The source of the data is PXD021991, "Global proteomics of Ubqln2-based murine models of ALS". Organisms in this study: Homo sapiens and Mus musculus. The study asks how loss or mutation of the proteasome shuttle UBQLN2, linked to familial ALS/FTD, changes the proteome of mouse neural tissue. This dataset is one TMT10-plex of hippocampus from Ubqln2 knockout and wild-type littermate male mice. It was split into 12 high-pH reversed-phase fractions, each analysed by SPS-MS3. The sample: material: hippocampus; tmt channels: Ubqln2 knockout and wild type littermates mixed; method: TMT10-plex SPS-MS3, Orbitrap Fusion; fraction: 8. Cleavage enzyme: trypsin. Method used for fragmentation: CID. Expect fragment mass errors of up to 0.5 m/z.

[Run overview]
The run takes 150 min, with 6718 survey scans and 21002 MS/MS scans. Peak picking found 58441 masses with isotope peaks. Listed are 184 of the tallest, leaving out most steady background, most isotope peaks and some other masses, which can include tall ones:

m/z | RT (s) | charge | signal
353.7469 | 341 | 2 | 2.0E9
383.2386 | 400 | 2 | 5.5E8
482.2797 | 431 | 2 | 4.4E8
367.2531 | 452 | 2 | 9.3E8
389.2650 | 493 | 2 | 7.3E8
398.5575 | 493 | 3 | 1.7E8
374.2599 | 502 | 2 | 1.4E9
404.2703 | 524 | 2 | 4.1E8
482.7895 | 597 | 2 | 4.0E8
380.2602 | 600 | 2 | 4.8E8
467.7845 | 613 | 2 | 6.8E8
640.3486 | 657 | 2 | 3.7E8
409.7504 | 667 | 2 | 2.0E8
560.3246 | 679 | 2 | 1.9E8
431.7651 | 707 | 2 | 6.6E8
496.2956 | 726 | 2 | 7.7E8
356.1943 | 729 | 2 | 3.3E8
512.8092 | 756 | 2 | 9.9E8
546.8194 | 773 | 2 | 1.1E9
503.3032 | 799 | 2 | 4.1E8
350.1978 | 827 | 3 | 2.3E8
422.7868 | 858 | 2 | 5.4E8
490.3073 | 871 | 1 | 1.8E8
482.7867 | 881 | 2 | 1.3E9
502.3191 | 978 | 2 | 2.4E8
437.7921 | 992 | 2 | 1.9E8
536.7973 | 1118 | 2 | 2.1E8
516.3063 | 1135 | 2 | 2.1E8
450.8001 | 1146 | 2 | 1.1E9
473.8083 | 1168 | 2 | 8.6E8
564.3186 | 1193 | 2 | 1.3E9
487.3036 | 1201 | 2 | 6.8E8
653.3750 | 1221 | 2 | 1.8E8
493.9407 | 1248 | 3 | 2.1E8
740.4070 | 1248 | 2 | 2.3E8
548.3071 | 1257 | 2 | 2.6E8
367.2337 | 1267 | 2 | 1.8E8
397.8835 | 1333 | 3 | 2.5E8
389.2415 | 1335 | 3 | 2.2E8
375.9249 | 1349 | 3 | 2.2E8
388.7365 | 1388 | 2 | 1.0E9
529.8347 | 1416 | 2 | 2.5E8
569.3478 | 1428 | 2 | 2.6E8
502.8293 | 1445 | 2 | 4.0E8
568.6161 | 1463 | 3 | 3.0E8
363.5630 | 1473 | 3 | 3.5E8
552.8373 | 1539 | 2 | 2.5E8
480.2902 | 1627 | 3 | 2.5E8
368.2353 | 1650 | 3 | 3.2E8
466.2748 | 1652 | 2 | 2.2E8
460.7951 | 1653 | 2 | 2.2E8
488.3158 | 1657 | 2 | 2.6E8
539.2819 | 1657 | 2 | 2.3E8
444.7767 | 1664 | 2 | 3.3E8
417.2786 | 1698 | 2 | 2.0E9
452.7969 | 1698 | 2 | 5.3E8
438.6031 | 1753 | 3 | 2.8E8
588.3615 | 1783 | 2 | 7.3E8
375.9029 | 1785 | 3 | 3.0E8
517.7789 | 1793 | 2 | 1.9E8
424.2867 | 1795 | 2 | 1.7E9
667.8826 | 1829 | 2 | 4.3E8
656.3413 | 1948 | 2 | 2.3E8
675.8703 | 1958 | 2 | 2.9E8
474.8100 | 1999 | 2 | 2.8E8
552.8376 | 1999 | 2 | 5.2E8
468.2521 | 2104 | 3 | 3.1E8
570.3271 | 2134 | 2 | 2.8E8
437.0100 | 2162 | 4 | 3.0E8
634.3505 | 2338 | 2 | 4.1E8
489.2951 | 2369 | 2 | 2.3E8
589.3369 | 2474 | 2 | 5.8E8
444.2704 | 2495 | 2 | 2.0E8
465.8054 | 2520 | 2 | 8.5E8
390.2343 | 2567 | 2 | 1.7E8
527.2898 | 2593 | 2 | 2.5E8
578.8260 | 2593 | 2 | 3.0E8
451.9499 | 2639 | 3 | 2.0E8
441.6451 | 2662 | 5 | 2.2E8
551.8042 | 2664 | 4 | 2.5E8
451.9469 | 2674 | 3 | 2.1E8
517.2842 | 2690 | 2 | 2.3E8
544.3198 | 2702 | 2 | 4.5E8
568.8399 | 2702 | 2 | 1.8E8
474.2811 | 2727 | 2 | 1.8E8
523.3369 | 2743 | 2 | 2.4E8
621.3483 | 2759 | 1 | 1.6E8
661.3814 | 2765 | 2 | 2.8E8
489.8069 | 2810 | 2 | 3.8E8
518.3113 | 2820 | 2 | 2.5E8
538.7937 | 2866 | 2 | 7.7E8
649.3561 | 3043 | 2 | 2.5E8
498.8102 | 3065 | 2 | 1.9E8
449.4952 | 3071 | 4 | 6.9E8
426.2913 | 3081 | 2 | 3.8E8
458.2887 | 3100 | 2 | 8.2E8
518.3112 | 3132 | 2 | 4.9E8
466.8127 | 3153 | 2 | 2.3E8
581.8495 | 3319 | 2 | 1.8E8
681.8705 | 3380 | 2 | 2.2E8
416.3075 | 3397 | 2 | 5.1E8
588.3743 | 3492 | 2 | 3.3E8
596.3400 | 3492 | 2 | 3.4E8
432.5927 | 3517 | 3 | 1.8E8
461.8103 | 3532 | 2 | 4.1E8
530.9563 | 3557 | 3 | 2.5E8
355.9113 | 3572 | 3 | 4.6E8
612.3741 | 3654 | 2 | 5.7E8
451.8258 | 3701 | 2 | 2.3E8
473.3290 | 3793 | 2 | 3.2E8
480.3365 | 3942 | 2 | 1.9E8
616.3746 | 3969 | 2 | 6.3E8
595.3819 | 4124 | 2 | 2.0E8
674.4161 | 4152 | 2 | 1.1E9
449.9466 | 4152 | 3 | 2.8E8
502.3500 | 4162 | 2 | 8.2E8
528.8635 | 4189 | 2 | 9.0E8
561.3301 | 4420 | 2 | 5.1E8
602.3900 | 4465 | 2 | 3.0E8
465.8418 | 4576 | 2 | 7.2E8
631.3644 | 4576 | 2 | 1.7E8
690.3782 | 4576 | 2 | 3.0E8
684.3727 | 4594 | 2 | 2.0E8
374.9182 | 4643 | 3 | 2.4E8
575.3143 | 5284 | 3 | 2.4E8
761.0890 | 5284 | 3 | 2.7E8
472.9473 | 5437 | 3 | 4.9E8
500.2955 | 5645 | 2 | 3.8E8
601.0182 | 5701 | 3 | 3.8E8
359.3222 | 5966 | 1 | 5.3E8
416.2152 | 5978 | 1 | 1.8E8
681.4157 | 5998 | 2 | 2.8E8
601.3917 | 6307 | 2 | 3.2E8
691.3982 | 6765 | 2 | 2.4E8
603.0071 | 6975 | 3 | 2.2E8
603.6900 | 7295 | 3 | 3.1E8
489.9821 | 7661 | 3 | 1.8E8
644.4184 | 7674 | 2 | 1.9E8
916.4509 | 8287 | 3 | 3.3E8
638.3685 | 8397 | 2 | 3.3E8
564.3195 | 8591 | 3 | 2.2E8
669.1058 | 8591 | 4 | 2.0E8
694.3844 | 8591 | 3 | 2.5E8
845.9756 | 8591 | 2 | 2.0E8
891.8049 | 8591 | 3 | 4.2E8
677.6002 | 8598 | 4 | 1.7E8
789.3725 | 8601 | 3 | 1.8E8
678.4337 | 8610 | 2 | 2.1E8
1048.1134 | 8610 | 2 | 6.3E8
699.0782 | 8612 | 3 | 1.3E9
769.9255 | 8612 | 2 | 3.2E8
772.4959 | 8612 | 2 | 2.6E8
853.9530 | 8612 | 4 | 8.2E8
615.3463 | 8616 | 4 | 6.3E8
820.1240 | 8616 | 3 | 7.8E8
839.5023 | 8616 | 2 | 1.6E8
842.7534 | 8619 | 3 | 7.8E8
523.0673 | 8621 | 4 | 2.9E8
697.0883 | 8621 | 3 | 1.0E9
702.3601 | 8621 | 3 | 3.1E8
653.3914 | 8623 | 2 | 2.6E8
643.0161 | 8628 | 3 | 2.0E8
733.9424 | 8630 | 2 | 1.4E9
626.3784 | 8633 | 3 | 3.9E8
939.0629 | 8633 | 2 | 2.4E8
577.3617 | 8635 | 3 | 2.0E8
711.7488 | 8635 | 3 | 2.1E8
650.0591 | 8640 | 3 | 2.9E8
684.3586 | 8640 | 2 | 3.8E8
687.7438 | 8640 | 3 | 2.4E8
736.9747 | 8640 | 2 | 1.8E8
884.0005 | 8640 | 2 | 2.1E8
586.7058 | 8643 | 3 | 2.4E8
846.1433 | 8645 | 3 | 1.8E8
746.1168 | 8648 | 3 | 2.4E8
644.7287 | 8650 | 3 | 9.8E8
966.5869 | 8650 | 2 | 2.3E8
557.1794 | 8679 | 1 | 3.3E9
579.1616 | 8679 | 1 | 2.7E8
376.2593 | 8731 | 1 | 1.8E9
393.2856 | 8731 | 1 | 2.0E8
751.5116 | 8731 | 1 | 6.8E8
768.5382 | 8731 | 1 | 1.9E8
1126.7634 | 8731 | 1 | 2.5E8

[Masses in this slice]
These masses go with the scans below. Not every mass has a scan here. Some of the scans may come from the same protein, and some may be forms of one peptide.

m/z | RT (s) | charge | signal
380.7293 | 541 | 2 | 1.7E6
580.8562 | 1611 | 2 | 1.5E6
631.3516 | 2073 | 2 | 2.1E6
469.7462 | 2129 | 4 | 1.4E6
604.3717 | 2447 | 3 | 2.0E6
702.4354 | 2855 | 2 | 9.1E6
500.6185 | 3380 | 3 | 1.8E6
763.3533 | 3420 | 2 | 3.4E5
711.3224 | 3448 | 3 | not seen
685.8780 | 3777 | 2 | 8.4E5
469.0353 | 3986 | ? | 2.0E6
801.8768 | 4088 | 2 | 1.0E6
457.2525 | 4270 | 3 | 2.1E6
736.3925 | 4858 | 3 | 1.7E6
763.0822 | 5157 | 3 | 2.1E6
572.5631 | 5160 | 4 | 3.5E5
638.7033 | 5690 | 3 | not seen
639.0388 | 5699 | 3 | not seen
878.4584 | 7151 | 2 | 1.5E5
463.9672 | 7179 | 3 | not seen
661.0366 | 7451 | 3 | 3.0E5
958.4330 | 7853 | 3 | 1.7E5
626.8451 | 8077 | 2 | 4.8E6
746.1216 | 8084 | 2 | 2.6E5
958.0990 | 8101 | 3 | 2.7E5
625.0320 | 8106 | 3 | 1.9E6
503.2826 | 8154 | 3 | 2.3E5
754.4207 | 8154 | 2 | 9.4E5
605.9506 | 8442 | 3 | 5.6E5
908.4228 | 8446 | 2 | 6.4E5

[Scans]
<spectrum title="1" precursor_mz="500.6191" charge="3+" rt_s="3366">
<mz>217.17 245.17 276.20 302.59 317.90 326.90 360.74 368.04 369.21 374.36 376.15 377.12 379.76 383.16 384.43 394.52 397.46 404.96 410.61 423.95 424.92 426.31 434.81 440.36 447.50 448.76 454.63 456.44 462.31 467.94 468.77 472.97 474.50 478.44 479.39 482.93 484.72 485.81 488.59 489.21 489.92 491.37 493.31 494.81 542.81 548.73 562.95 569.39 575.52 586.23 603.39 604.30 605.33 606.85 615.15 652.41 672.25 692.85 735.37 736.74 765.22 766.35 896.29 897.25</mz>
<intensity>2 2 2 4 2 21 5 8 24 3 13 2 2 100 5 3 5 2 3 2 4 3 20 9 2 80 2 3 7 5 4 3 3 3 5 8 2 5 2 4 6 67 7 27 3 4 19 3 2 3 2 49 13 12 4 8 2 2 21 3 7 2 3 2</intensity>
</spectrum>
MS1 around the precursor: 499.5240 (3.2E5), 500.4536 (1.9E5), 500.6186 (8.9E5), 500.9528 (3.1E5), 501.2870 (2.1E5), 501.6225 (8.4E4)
Best match: [+229.1629]-HNGNIMLDK[+229.1629]
Match confidence: 95%
Other possibilities: none in contention
Source protein: Phosphatidylinositol 4-kinase alpha (Pi4ka, E9Q3L2) (or a close relative)
Explained peaks: 326.90 [b(4)(2+)], 376.15 [y(1)], 377.12 [y(1) M+1], 383.16 [b(5)(2+)], 424.92 [y(5)(2+)], 448.76 [b(6)(2+)], 491.37 [y(2)], 494.81 [precursor-H2O(3+)], 562.95 [b(8)(2+)], 604.30 [y(3)], 605.33 [y(3) M+1], 652.41 [b(4)], 735.37 [y(4)], 765.22 [b(5)], 766.35 [b(5) M+1], 896.29 [b(6)], 897.25 [b(6) M+1]

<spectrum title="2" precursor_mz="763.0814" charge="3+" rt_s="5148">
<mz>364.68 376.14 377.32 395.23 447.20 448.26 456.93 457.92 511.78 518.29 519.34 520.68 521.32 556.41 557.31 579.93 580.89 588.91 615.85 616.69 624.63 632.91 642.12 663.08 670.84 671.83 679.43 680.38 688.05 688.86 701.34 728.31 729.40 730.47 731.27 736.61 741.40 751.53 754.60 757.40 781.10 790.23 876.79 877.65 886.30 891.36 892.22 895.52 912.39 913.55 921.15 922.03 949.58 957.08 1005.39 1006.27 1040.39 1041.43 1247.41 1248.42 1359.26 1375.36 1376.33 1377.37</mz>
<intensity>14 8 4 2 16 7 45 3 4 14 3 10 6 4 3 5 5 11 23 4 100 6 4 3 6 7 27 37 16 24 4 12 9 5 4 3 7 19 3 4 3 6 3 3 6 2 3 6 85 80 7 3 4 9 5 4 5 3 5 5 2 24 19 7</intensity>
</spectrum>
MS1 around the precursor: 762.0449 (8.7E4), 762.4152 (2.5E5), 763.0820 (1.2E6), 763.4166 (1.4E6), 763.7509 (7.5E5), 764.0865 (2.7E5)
Best match: [+229.1629]-LSSSADTNGNAQPSPLAAK[+229.1629]
Match confidence: 99%
Other possibilities: none in contention
Source protein: Sorbin and SH3 domain-containing protein 1 (Sorbs1, Q62417)
Explained peaks: 364.68 [y(5)(2+)], 376.14 [y(1)], 447.20 [y(2)], 456.93 [y(7)(2+)], 518.29 [y(3)], 519.34 [y(3) M+1], 520.68 [y(8)(2+)], 556.41 [y(9)(2+)], 588.91 [b(10)(2+)], 624.63 [b(11)(2+)], 679.43 [b(12)-H2O(2+)], 688.05 [b(12)(2+)], 728.31 [y(5)], 790.23 [b(6)], 891.36 [b(7)], 912.39 [y(7)], 1005.39 [b(8)], 1247.41 [b(11)], 1248.42 [b(11) M+1]

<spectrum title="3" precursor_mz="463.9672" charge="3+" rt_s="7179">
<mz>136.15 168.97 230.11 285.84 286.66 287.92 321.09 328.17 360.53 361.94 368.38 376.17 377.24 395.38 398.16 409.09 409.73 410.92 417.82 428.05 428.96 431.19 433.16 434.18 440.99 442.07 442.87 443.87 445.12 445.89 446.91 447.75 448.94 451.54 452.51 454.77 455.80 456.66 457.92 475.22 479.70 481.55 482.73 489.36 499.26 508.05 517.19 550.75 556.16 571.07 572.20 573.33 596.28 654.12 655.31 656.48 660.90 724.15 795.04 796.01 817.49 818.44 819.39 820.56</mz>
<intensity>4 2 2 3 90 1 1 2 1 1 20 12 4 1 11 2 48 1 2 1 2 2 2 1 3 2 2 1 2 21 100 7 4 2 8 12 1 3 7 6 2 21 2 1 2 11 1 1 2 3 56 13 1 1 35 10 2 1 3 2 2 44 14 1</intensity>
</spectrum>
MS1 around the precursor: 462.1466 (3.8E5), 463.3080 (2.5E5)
Best match: [+229.1629]-LGVGVYPVK[+229.1629]
Match confidence: 99%
Other possibilities: none in contention
Source protein: Membrane-associated phosphatidylinositol transfer protein 3 (Pitpnm3, Q3UHE1)
Explained peaks: 286.66 [y(3)(2+)], 328.17 [b(5)(2+)], 368.38 [y(4)(2+)], 376.17 [y(1)], 377.24 [y(1) M+1], 409.73 [b(6)(2+)], 445.89 [y(6)(2+)], 475.22 [y(2)], 499.26 [b(3)], 508.05 [b(8)(2+)], 556.16 [b(4)], 572.20 [y(3)], 573.33 [y(3) M+1], 655.31 [b(5)], 656.48 [b(5) M+1], 818.44 [b(6)], 819.39 [b(6) M+1]

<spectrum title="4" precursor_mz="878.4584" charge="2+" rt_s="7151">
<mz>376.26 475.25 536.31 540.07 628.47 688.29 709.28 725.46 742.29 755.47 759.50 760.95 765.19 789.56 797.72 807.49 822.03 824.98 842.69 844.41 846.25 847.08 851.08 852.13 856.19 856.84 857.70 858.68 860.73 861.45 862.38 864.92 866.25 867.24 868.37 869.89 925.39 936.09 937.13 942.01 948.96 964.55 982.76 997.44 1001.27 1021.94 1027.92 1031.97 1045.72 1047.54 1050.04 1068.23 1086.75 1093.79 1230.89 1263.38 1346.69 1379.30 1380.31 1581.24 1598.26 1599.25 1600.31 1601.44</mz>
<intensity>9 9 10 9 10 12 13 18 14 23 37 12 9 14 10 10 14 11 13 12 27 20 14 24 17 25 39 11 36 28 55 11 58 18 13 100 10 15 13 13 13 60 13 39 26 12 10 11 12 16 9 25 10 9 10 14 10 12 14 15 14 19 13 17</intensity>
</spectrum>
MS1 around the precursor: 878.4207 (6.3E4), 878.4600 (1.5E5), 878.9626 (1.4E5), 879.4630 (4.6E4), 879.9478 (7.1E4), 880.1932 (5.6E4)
Best match: [+229.1629]-FYNTIEAPLSSER
Match confidence: 95%
Other possibilities: none in contention
Source protein: Family with sequence similarity 124, member A (Fam124a, D3Z5V4)
Explained peaks: 540.07 [b(2)], 688.29 [y(6)], 742.29 [y(7)-NH3], 755.47 [b(4)], 759.50 [y(7)], 997.44 [b(6)], 1001.27 [y(9)]

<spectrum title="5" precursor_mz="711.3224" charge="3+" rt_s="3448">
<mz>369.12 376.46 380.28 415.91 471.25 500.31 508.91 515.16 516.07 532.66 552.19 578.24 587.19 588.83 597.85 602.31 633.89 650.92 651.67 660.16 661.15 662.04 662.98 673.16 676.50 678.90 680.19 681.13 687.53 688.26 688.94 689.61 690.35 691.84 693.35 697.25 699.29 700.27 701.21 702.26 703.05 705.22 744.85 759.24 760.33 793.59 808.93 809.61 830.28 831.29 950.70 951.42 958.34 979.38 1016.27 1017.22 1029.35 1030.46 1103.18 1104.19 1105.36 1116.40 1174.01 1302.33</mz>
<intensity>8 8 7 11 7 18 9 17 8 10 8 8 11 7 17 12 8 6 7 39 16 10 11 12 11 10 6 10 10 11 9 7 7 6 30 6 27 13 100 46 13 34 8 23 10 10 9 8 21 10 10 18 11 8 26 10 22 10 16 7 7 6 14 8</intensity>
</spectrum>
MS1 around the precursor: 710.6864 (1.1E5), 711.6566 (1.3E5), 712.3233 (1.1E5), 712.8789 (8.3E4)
Best match: [+229.1629]-LGDGEPC[+57.0215]ASGEAVC[+57.0215]MHGR
Match confidence: 99%
Other possibilities: none in contention
Source protein: Disintegrin and metalloproteinase domain-containing protein 15 (Adam15, O88839)
Explained peaks: 369.12 [y(3)], 380.28 [y(6)(2+)], 508.91 [y(9)(2+)], 515.16 [b(3)], 552.19 [y(10)(2+)], 587.19 [b(10)(2+)], 651.67 [b(11)(2+)], 660.16 [y(5)], 661.15 [y(5) M+1], 687.53 [b(12)(2+)], 701.21 [b(5)], 702.26 [b(5) M+1], 705.22 [precursor-H2O(3+)], 759.24 [y(6)], 760.33 [y(6) M+1], 830.28 [y(7)], 831.29 [y(7) M+1], 950.70 [b(16)(2+)], 958.34 [b(7)], 979.38 [b(17)(2+)], 1016.27 [y(9)], 1017.22 [y(9) M+1], 1029.35 [b(8)], 1030.46 [b(8) M+1], 1116.40 [b(9)], 1302.33 [b(11)]

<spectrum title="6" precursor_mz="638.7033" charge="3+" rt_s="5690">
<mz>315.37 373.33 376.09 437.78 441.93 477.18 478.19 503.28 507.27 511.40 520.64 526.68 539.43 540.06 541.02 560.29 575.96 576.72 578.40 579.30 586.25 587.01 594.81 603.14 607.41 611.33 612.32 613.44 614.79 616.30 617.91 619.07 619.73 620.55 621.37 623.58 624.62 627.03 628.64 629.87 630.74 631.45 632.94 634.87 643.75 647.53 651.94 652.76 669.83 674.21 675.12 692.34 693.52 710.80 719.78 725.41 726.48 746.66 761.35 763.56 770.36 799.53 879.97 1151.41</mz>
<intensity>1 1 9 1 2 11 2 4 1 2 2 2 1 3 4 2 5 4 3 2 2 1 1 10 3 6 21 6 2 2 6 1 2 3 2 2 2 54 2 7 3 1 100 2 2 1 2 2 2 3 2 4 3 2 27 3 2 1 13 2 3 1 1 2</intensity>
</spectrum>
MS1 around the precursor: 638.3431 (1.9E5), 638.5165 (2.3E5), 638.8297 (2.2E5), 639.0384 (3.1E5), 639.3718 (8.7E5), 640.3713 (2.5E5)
Best match: [+229.1629]-VLVAPPSEEANTTK[+229.1629]
Match confidence: 99%
Other possibilities: none in contention
Source protein: Excitatory amino acid transporter 2 (Slc1a2, P43006)
Explained peaks: 376.09 [y(1)], 477.18 [y(2)], 478.19 [y(2) M+1], 578.40 [y(3)], 603.14 [y(9)(2+) or b(10)-H2O(2+)], 612.32 [b(4)], 613.44 [b(4) M+1], 632.94 [precursor-H2O(3+)], 651.94 [y(10)(2+)], 674.21 [y(4)-H2O], 692.34 [y(4)], 719.78 [b(12)(2+)], 761.35 [b(13)-H2O(2+) or b(13)-NH3(2+)]

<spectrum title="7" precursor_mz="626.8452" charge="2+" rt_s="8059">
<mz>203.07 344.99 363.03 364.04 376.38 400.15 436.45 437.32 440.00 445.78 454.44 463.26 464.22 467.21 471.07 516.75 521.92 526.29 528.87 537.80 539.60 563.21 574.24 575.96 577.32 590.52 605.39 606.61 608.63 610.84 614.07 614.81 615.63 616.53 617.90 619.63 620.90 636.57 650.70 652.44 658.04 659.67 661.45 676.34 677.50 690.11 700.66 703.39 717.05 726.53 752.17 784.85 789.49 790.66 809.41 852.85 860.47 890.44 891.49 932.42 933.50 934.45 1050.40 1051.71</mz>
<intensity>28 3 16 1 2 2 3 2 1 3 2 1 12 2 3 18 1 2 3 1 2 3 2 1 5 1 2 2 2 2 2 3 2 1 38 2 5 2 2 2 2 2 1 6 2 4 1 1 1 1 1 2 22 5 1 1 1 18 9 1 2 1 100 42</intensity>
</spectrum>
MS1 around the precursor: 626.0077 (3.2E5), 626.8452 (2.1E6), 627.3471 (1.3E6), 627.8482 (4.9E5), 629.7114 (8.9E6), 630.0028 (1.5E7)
Best match: [+229.1629]-LGYILTC[+57.0215]PS
Match confidence: 99%
Other possibilities: none in contention
Source protein: Creatine kinase B-type (Ckb, Q04447) (or a close relative)
Explained peaks: 203.07 [y(2)], 344.99 [y(3)-H2O], 363.03 [y(3)], 364.04 [y(3) M+1], 464.22 [y(4)], 563.21 [b(3)], 577.32 [y(5)], 617.90 [precursor-H2O(2+)], 676.34 [b(4)], 677.50 [b(4) M+1], 690.11 [y(6)], 789.49 [b(5)], 790.66 [b(5) M+1], 890.44 [b(6)], 891.49 [b(6) M+1], 1050.40 [b(7)]

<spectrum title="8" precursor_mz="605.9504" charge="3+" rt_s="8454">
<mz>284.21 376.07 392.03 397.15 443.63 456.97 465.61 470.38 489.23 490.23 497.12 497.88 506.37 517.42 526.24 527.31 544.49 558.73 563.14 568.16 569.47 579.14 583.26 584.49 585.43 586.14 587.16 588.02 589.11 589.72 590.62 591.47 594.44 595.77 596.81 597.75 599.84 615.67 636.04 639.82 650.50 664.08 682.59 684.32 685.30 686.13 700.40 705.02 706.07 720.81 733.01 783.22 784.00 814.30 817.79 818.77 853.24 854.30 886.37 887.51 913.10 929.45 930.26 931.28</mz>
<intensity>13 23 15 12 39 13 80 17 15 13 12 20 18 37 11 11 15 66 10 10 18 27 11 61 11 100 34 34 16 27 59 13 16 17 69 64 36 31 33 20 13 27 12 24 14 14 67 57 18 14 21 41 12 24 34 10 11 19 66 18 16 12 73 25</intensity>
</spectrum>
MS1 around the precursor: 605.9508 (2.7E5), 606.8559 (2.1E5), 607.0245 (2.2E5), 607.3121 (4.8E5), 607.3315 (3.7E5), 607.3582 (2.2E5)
Best match: [+229.1629]-NYEFM[+15.9949]WNPHLGY
Match confidence: 99%
Other possibilities: none in contention
Source protein: Creatine kinase B-type (Ckb, Q04447)
Explained peaks: 443.63 [y(7)(2+)], 489.23 [y(4) or b(2)-H2O], 517.42 [y(8)(2+)], 558.73 [b(6)(2+)], 568.16 [y(5)-H2O], 586.14 [y(5)], 587.16 [y(5) M+1], 590.62 [y(9)(2+)], 599.84 [precursor-H2O(3+)], 615.67 [b(7)(2+)], 636.04 [b(3)], 664.08 [b(8)(2+)], 700.40 [y(6)], 733.01 [b(9)(2+)], 783.22 [b(4)], 817.79 [b(11)(2+)], 886.37 [y(7)], 887.51 [y(7) M+1], 930.26 [b(5)], 931.28 [b(5) M+1]

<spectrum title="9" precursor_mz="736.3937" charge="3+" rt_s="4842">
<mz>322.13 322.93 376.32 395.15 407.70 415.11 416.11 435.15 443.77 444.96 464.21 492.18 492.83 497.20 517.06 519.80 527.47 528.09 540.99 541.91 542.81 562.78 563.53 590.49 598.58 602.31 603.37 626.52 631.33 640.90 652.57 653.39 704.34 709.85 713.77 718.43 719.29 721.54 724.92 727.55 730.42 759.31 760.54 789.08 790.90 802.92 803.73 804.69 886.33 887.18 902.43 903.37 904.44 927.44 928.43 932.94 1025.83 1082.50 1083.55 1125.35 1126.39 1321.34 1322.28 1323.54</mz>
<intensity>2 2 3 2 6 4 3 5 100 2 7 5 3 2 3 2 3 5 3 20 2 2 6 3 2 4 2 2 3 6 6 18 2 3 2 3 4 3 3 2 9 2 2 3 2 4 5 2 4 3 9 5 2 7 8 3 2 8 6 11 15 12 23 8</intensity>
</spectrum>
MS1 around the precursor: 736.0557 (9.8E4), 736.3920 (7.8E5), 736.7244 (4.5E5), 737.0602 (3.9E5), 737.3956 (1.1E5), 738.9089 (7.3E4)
Best match: [+229.1629]-RAGEQDPVPTPAELTSPGR
Match confidence: 99%
Other possibilities: none in contention
Source protein: Sorbin and SH3 domain-containing protein 1 (Sorbs1, Q62417)
Explained peaks: 443.77 [b(6)(2+)], 464.21 [y(9)(2+)], 497.20 [b(3)-NH3], 517.06 [y(5)], 541.91 [b(8)(2+)], 640.90 [b(10)(2+)], 724.92 [b(12)(2+)], 730.42 [precursor-H2O(3+)], 759.31 [y(7)], 886.33 [b(6)], 887.18 [b(6) M+1], 902.43 [y(18)-H2O(2+)], 927.44 [y(9)], 1082.50 [b(8)], 1083.55 [b(8) M+1], 1125.35 [y(11)], 1321.34 [y(13)]

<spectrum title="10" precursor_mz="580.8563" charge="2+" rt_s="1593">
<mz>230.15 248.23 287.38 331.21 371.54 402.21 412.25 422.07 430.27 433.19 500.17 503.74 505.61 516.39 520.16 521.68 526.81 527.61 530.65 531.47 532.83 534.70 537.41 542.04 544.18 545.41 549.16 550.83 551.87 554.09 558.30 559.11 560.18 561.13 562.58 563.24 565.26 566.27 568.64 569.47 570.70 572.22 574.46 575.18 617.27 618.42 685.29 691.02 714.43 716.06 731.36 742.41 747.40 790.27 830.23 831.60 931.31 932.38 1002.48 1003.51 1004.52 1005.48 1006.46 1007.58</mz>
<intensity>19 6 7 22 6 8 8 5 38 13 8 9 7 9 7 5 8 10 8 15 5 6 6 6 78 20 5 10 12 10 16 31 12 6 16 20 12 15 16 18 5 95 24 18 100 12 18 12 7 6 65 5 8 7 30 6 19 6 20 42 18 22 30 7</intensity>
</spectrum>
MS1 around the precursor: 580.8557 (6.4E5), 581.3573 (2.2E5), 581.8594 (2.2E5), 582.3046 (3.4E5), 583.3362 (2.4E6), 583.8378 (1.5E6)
Best match: none found

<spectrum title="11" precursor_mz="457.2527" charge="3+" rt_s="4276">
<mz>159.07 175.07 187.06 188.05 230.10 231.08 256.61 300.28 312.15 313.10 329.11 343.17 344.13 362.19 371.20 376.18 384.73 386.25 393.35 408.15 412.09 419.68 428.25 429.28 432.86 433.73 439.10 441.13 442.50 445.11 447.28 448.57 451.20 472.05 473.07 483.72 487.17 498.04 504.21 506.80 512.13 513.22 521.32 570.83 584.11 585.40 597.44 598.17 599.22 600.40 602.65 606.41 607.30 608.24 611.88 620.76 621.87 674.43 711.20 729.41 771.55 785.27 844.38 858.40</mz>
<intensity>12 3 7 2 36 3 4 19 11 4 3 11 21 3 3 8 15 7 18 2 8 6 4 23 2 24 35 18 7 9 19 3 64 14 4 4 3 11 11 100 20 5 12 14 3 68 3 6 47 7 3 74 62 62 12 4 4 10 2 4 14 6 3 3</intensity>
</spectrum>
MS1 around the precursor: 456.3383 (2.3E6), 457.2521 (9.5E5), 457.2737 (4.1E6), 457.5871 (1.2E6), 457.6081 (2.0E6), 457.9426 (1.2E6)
Best match: [+229.1629]-ELLWSAEHR
Match confidence: 99%
Other possibilities: none in contention
Source protein: PEX5-related protein (Pex5l, Q8C437)
Explained peaks: 159.07 [immonium W], 175.07 [y(1)], 300.28 [y(5)(2+) or y(7)(3+)], 312.15 [y(2)], 386.25 [b(4)(2+)], 393.35 [y(6)(2+)], 441.13 [y(3)], 451.20 [precursor-H2O(3+)], 472.05 [b(2)], 473.07 [b(2) M+1], 512.13 [y(4)], 513.22 [y(4) M+1], 585.40 [b(3)], 599.22 [y(5)], 600.40 [y(5) M+1], 771.55 [b(4)], 785.27 [y(6)], 858.40 [b(5)]

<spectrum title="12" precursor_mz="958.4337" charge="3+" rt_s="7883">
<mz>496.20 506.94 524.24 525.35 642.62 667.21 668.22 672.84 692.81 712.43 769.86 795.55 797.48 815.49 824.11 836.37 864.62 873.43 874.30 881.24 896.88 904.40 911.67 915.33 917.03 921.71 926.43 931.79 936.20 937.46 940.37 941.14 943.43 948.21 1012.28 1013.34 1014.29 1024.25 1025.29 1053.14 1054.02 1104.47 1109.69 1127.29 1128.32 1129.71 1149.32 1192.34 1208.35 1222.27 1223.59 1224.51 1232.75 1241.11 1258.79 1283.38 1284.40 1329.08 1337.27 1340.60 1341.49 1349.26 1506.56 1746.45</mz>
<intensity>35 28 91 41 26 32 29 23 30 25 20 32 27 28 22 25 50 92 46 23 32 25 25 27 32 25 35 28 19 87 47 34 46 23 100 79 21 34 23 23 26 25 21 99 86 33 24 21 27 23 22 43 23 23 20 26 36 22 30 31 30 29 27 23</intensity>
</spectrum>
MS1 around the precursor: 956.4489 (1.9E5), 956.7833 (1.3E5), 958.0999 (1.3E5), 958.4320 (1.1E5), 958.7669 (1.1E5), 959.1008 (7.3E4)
Best match: [+229.1629]-YMPGSAGMDTTM[+15.9949]TGVDPFTGNSAYR picked at isotope +1
Match confidence: 60%
Other possibilities: [+229.1629]-YMPGSAGM[+15.9949]DTTMTGVDPFTGNSAYR picked at isotope +1 (prob. 30%); [+229.1629]-YMP[+15.9949]GSAGMDTTMTGVDPFTGNSAYR picked at isotope +1 (prob. 5%)
Source protein: Phospholipase A-2-activating protein (Plaa, P27612)
Explained peaks under the best match: 496.20 [y(4) or a(2)], 524.24 [b(2)], 525.35 [b(2) M+1], 642.62 [y(12)(2+)], 667.21 [y(6)], 692.81 [y(13)(2+)], 795.55 [b(13)(2+)], 824.11 [b(14)(2+)], 836.37 [b(6)], 873.43 [b(15)(2+)], 915.33 [y(8)], 921.71 [b(16)-H2O(2+)], 1012.28 [y(9)], 1013.34 [y(9) M+1], 1024.25 [b(8)], 1025.29 [b(8) M+1], 1053.14 [b(18)(2+)], 1127.29 [y(10)], 1128.32 [y(10) M+1], 1208.35 [y(11)-H2O], 1222.27 [b(10)-H2O], 1223.59 [b(22)-H2O(2+)], 1232.75 [b(22)(2+)], 1283.38 [y(12)], 1340.60 [b(24)-H2O(2+)], 1349.26 [b(24)(2+)]

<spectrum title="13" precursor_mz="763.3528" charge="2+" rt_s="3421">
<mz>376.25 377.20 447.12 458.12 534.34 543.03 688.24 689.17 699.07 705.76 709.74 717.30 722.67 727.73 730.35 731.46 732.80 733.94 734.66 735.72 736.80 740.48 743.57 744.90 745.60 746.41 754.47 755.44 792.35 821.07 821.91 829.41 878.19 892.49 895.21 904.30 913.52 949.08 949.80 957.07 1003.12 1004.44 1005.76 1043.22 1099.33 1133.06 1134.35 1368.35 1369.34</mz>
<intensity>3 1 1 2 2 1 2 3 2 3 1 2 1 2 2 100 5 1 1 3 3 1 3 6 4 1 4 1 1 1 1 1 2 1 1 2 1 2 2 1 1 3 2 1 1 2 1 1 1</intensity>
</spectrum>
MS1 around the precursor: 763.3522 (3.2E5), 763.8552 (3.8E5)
Best match: [+229.1629]-M[+15.9949]QAEWEEMAR
Match confidence: 45%
Other possibilities: [+229.1629]-MQAEWEEM[+15.9949]AR (prob. 10%)
Source protein: PEX5-related protein (Pex5l, Q8C437), if the peptide is right
Explained peaks under the best match: 754.47 [precursor-H2O(2+)], 1004.44 [y(8)-NH3]

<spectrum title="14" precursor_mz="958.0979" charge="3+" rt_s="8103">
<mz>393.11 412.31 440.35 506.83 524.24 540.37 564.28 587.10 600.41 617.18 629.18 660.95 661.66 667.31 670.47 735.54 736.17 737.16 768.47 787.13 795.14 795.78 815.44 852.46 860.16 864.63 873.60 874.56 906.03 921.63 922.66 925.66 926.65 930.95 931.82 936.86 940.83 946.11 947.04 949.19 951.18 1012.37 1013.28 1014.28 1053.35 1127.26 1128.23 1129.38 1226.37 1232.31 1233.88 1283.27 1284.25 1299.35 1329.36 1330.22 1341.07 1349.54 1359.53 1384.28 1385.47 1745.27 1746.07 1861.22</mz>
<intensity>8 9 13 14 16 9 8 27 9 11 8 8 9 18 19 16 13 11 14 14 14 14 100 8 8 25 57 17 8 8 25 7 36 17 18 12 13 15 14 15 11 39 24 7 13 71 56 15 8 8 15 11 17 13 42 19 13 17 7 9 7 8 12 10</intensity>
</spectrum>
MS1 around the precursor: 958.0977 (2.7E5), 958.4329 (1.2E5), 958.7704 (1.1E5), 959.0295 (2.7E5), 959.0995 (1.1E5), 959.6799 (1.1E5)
Best match: [+229.1629]-YM[+15.9949]PGSAGMDTTMTGVDPFTGNSAYR
Match confidence: 55%
Other possibilities: [+229.1629]-YMPGSAGM[+15.9949]DTTMTGVDPFTGNSAYR (prob. 25%); [+229.1629]-YMPGSAGMDTTM[+15.9949]TGVDPFTGNSAYR (prob. 10%)
Source protein: Phospholipase A-2-activating protein (Plaa, P27612)
Explained peaks under the best match: 393.11 [b(1)], 506.83 [y(9)(2+)], 540.37 [b(2)], 564.28 [y(10)(2+)], 629.18 [b(10)(2+)], 667.31 [y(6)], 768.47 [y(7)], 795.14 [b(13)(2+)], 852.46 [b(6)], 873.60 [b(15)(2+)], 930.95 [b(16)(2+)], 1012.37 [y(9)], 1013.28 [y(9) M+1], 1053.35 [b(18)(2+)], 1127.26 [y(10)], 1128.23 [y(10) M+1], 1226.37 [y(11)], 1349.54 [b(24)(2+)]

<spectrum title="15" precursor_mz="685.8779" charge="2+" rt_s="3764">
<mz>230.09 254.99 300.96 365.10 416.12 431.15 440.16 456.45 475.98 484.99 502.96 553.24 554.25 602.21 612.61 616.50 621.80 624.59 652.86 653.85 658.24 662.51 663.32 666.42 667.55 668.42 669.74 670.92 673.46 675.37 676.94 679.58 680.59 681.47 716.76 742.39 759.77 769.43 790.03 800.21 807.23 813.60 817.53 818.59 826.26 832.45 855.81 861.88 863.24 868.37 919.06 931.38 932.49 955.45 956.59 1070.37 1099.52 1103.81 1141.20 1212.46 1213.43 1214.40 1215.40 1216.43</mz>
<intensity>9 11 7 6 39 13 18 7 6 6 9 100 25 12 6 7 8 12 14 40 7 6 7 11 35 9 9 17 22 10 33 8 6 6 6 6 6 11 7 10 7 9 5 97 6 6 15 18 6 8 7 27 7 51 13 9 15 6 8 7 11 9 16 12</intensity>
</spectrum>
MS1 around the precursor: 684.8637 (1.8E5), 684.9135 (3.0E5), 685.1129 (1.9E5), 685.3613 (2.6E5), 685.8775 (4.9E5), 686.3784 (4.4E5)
Best match: [+229.1629]-ADSVSELPAPR
Match confidence: 99%
Other possibilities: none in contention
Source protein: Choline O-acetyltransferase (Chat, Q8BQV2)
Explained peaks: 254.99 [y(2)-NH3], 416.12 [b(2)], 440.16 [y(4)], 553.24 [y(5)], 554.25 [y(5) M+1], 602.21 [b(4)], 676.94 [precursor-H2O(2+)], 769.43 [y(7)], 800.21 [b(6)-H2O], 868.37 [y(8)], 931.38 [b(7)], 932.49 [b(7) M+1], 955.45 [y(9)], 956.59 [y(9) M+1], 1070.37 [y(10)], 1099.52 [b(9)]

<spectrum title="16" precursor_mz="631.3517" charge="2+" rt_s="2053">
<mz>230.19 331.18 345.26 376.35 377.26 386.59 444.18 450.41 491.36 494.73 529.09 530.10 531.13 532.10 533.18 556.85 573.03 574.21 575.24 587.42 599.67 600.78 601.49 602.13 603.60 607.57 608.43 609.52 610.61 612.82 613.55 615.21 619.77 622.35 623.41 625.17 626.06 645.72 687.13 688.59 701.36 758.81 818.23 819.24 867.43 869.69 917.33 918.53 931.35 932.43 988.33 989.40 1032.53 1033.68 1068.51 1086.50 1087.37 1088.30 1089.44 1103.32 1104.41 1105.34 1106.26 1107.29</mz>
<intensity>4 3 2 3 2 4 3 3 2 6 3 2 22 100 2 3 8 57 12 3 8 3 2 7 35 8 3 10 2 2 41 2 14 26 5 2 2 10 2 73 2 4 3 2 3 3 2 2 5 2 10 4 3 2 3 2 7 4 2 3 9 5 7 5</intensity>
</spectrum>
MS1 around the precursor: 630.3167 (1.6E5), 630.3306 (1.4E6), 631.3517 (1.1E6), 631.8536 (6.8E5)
Best match: [+229.1629]-TLEDTQAVR
Match confidence: 98%
Other possibilities: none in contention
Source protein: WD repeat-containing protein 47 (Wdr47, Q8CGF6)
Explained peaks: 331.18 [b(1)], 444.18 [b(2)], 574.21 [y(5)], 575.24 [y(5) M+1], 622.35 [precursor-H2O(2+)], 818.23 [y(7)], 917.33 [b(6)], 931.35 [y(8)], 932.43 [y(8) M+1], 988.33 [b(7)], 989.40 [b(7) M+1], 1087.37 [b(8)], 1088.30 [b(8) M+1]

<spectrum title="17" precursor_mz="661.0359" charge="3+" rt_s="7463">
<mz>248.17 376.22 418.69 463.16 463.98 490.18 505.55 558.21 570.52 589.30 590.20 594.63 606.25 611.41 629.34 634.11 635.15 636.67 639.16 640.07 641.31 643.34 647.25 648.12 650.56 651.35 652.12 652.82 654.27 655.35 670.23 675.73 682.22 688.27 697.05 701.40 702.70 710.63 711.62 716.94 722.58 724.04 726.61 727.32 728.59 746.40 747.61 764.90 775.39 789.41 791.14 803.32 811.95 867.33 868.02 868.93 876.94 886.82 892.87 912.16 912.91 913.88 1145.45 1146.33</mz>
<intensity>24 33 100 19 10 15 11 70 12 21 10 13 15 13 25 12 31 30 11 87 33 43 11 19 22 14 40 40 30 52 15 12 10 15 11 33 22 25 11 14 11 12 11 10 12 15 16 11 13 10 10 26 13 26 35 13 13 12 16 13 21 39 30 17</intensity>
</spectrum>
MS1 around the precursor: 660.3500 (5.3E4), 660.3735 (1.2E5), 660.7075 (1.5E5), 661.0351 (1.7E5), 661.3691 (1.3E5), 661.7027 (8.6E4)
Best match: unassigned

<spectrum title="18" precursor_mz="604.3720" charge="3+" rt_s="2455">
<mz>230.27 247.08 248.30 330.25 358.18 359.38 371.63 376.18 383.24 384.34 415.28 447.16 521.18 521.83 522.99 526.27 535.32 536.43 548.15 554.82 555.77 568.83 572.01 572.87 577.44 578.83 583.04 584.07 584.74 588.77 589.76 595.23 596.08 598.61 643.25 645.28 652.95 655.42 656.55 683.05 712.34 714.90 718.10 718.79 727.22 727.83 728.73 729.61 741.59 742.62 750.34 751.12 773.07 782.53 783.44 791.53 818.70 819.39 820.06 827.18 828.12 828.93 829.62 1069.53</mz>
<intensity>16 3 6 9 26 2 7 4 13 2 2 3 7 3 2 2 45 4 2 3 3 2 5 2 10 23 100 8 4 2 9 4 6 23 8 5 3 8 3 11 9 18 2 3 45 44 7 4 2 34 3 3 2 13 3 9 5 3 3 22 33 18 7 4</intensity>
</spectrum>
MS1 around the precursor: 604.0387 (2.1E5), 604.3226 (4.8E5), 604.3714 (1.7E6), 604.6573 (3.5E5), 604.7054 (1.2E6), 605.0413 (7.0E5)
Best match: [+229.1629]-QPAEGK[+229.1629]PPTAK[+229.1629]
Match confidence: 99%
Other possibilities: none in contention
Source protein: Choline O-acetyltransferase (Chat, Q8BQV2)
Explained peaks: 330.25 [a(1)], 358.18 [b(1)], 376.18 [y(1)], 526.27 [b(3)], 535.32 [b(6)(2+)], 578.83 [y(7)(2+)], 598.61 [precursor-H2O(3+)], 645.28 [y(4)], 655.42 [b(4)], 656.55 [b(4) M+1], 683.05 [b(9)(2+)], 712.34 [b(5)], 727.22 [y(10)(2+)], 742.62 [y(5)], 1069.53 [b(6)]

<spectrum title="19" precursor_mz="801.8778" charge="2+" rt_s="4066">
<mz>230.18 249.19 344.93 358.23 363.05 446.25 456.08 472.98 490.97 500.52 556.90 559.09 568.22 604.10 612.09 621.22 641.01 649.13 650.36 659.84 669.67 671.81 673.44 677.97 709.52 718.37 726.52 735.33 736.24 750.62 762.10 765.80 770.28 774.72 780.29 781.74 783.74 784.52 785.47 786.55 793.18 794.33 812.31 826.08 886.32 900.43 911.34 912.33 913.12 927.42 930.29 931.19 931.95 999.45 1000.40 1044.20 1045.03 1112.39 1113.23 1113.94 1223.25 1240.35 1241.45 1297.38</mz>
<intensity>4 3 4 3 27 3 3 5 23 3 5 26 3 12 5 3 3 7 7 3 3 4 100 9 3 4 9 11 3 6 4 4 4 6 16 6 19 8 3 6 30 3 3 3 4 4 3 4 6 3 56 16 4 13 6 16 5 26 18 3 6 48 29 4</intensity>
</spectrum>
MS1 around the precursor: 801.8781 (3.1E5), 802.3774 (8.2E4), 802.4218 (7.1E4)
Best match: [+229.1629]-TDLNPDNLQGGDD
Match confidence: 99%
Other possibilities: none in contention
Source protein: Creatine kinase B-type (Ckb, Q04447)
Explained peaks: 344.93 [y(4)-H2O], 363.05 [y(4)], 446.25 [b(2)], 472.98 [y(5)-H2O], 490.97 [y(5)], 559.09 [b(3)], 604.10 [y(6)], 673.44 [b(4)], 770.28 [b(5)], 912.33 [y(9)-H2O], 913.12 [y(9)-NH3], 930.29 [y(9)], 931.19 [y(9) M+1], 999.45 [b(7)], 1000.40 [b(7) M+1], 1044.20 [y(10)], 1045.03 [y(10) M+1], 1112.39 [b(8)], 1113.23 [b(8) M+1], 1240.35 [b(9)], 1241.45 [b(9) M+1], 1297.38 [b(10)]

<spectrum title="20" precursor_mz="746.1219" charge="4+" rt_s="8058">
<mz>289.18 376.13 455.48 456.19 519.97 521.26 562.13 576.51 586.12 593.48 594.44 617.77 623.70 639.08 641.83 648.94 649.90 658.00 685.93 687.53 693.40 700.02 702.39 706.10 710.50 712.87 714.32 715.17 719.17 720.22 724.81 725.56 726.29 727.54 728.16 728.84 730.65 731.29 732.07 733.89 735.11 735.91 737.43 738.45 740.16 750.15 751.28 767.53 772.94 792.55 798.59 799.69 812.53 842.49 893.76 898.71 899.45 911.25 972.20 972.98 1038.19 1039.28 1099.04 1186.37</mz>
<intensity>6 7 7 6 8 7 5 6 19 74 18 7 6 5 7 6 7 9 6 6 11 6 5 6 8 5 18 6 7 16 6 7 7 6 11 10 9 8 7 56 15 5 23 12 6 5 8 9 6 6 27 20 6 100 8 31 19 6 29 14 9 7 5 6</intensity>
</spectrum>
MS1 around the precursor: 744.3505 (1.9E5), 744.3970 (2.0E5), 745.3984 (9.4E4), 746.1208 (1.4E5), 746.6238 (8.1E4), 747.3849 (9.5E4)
Best match: [+229.1629]-YQTQC[+57.0215]QFLSEGYAAHLAALEASHR picked at isotope +1
Match confidence: 60%
Other possibilities: none in contention
Source protein: Membrane-associated phosphatidylinositol transfer protein 3 (Pitpnm3, Q3UHE1), if the peptide is right
Explained peaks: 519.97 [b(6)(2+)], 521.26 [b(2)], 593.48 [b(7)(2+) or y(17)-H2O(3+)], 693.40 [b(9)(2+)], 733.89 [y(14)(2+)], 798.59 [y(15)(2+)], 898.71 [y(17)(2+)], 972.20 [y(18)(2+)]

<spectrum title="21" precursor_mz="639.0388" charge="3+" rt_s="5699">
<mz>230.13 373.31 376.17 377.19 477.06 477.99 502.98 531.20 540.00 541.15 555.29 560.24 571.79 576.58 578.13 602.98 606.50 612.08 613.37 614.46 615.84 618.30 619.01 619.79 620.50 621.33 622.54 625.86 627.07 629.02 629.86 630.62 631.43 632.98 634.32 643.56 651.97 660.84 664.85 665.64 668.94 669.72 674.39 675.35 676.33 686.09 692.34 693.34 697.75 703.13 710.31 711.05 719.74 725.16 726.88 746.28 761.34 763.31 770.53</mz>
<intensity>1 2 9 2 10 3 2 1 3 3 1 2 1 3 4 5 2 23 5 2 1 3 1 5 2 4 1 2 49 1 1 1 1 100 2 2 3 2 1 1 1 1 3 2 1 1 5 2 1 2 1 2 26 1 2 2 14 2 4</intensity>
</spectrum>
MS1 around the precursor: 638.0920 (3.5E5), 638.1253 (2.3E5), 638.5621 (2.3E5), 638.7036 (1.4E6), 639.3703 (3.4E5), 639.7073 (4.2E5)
Best match: [+229.1629]-VLVAPPSEEANTTK[+229.1629] picked at isotope +1
Match confidence: 99%
Other possibilities: none in contention
Source protein: Excitatory amino acid transporter 2 (Slc1a2, P43006)
Explained peaks: 376.17 [y(1)], 377.19 [y(1) M+1], 477.06 [y(2)], 477.99 [y(2) M+1], 578.13 [y(3)], 612.08 [b(4) or b(10)(2+)], 651.97 [y(10)(2+)], 692.34 [y(4)], 693.34 [y(4) M+1], 719.74 [b(12)(2+)], 761.34 [b(13)-H2O(2+) or b(13)-NH3(2+)]

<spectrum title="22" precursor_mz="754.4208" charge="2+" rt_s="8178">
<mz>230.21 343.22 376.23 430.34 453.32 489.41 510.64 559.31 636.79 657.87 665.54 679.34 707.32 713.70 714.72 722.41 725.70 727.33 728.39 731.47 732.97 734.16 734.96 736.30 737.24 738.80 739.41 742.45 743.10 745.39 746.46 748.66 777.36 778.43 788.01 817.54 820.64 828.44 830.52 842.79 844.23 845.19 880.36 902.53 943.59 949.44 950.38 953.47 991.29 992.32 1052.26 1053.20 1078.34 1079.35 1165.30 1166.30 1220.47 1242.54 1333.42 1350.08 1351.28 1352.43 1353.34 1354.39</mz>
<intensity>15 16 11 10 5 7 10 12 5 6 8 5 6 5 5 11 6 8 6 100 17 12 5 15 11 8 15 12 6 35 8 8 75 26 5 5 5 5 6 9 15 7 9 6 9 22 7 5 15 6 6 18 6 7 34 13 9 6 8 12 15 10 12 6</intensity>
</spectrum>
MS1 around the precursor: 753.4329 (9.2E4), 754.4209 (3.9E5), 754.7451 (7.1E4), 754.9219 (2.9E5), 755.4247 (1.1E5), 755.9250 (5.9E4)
Best match: [+229.1629]-LSEGDLFTQLR
Match confidence: 99%
Other possibilities: none in contention
Source protein: Choline O-acetyltransferase (Chat, Q8BQV2)
Explained peaks: 343.22 [b(1)], 430.34 [b(2)], 559.31 [b(3)], 731.47 [b(5)], 745.39 [precursor-H2O(2+)], 777.36 [y(6)], 778.43 [y(6) M+1], 844.23 [b(6)], 845.19 [b(6) M+1], 949.44 [y(8)], 950.38 [y(8) M+1], 991.29 [b(7)], 992.32 [b(7) M+1], 1078.34 [y(9)], 1165.30 [y(10)], 1166.30 [y(10) M+1], 1220.47 [b(9)], 1333.42 [b(10)]

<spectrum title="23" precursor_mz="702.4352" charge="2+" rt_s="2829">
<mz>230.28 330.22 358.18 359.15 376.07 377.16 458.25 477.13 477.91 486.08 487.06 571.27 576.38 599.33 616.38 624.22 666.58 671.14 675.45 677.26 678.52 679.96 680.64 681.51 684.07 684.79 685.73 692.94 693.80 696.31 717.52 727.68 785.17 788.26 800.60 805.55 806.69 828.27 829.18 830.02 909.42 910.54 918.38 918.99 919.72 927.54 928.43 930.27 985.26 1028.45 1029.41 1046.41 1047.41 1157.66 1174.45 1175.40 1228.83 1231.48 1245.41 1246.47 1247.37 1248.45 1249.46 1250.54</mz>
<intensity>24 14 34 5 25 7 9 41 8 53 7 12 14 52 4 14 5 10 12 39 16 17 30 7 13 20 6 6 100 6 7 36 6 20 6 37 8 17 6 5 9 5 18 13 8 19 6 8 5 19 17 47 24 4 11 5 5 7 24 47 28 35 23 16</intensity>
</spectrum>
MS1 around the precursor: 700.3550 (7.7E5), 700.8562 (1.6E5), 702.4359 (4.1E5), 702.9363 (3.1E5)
Best match: [+229.1629]-QQIQTVTK[+229.1629]
Match confidence: 99%
Other possibilities: none in contention
Source protein: Excitatory amino acid transporter 2 (Slc1a2, P43006)
Explained peaks: 330.22 [a(1) or y(4)-H2O(2+)], 358.18 [b(1) or y(1)-H2O], 376.07 [y(1)], 377.16 [y(1) M+1], 458.25 [a(2)], 477.13 [y(2)], 486.08 [b(2)], 487.06 [b(2) M+1], 571.27 [a(3)], 576.38 [y(3)], 599.33 [b(3)], 677.26 [y(4)], 788.26 [y(5)-NH3], 805.55 [y(5)], 806.69 [y(5) M+1], 828.27 [b(5)], 829.18 [b(5) M+1], 909.42 [b(6)-H2O], 910.54 [b(6)-H2O M+1], 918.38 [y(6)], 927.54 [b(6)], 928.43 [b(6) M+1], 1028.45 [b(7)], 1046.41 [y(7)], 1047.41 [y(7) M+1]

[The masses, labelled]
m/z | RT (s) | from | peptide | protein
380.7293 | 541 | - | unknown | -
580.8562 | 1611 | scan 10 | unknown | -
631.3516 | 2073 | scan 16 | [+229.1629]-TLEDTQAVR | Wdr47
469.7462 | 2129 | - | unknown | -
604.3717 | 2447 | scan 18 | [+229.1629]-QPAEGK[+229.1629]PPTAK[+229.1629] | Chat
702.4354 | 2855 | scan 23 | [+229.1629]-QQIQTVTK[+229.1629] | Slc1a2
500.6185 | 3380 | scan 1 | [+229.1629]-HNGNIMLDK[+229.1629] | Pi4ka (or a close relative)
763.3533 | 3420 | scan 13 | [+229.1629]-M[+15.9949]QAEWEEMAR (only a guess) | Pex5l, if the peptide is right
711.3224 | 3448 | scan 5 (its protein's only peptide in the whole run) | [+229.1629]-LGDGEPC[+57.0215]ASGEAVC[+57.0215]MHGR | Adam15 (rests on one peptide)
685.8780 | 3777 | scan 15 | [+229.1629]-ADSVSELPAPR | Chat
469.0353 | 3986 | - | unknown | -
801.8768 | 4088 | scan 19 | [+229.1629]-TDLNPDNLQGGDD | Ckb
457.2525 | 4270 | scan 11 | [+229.1629]-ELLWSAEHR | Pex5l
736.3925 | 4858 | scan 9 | [+229.1629]-RAGEQDPVPTPAELTSPGR | Sorbs1
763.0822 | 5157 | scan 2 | [+229.1629]-LSSSADTNGNAQPSPLAAK[+229.1629] | Sorbs1
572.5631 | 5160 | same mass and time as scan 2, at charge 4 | [+229.1629]-LSSSADTNGNAQPSPLAAK[+229.1629] | Sorbs1
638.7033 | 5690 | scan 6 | [+229.1629]-VLVAPPSEEANTTK[+229.1629] | Slc1a2
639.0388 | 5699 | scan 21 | [+229.1629]-VLVAPPSEEANTTK[+229.1629] picked at isotope +1 | Slc1a2
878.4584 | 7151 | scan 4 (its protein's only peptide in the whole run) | [+229.1629]-FYNTIEAPLSSER | Fam124a (rests on one peptide)
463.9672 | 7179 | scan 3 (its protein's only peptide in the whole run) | [+229.1629]-LGVGVYPVK[+229.1629] | Pitpnm3 (rests on one peptide)
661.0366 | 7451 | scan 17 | unknown | -
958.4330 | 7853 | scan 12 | [+229.1629]-YMPGSAGMDTTM[+15.9949]TGVDPFTGNSAYR picked at isotope +1 (site uncertain) | Plaa
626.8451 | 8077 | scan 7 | [+229.1629]-LGYILTC[+57.0215]PS | Ckb (or a close relative)
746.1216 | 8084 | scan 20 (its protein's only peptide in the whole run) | [+229.1629]-YQTQC[+57.0215]QFLSEGYAAHLAALEASHR picked at isotope +1 (uncertain) | Pitpnm3, if the peptide is right (rests on one peptide)
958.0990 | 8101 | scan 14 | [+229.1629]-YM[+15.9949]PGSAGMDTTMTGVDPFTGNSAYR (site uncertain) | Plaa
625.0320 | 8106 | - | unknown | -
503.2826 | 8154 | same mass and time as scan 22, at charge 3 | [+229.1629]-LSEGDLFTQLR | Chat
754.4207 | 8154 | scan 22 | [+229.1629]-LSEGDLFTQLR | Chat
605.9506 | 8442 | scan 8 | [+229.1629]-NYEFM[+15.9949]WNPHLGY | Ckb
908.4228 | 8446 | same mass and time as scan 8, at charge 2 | [+229.1629]-NYEFM[+15.9949]WNPHLGY | Ckb

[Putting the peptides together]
- Scans 2 and 9: 2 peptides of Sorbin and SH3 domain-containing protein 1 (Sorbs1, Q62417). These scans cover residues 83-101 and 170-188 of its 1290 residues.
- Scans 6, 21 and 23: 2 peptides of Excitatory amino acid transporter 2 (Slc1a2, P43006). These scans cover residues 186-193 and 195-208 of its 572 residues.
- Scans 7, 8 and 19: 3 peptides of Creatine kinase B-type (Ckb, Q04447). These scans cover residues 108-120 and 268-285 of its 381 residues. 1 of the peptides could also come from a close relative.
- Scans 15, 18 and 22: 3 peptides of Choline O-acetyltransferase (Chat, Q8BQV2). These scans cover residues 217-227, 364-374 and 619-629 of its 645 residues.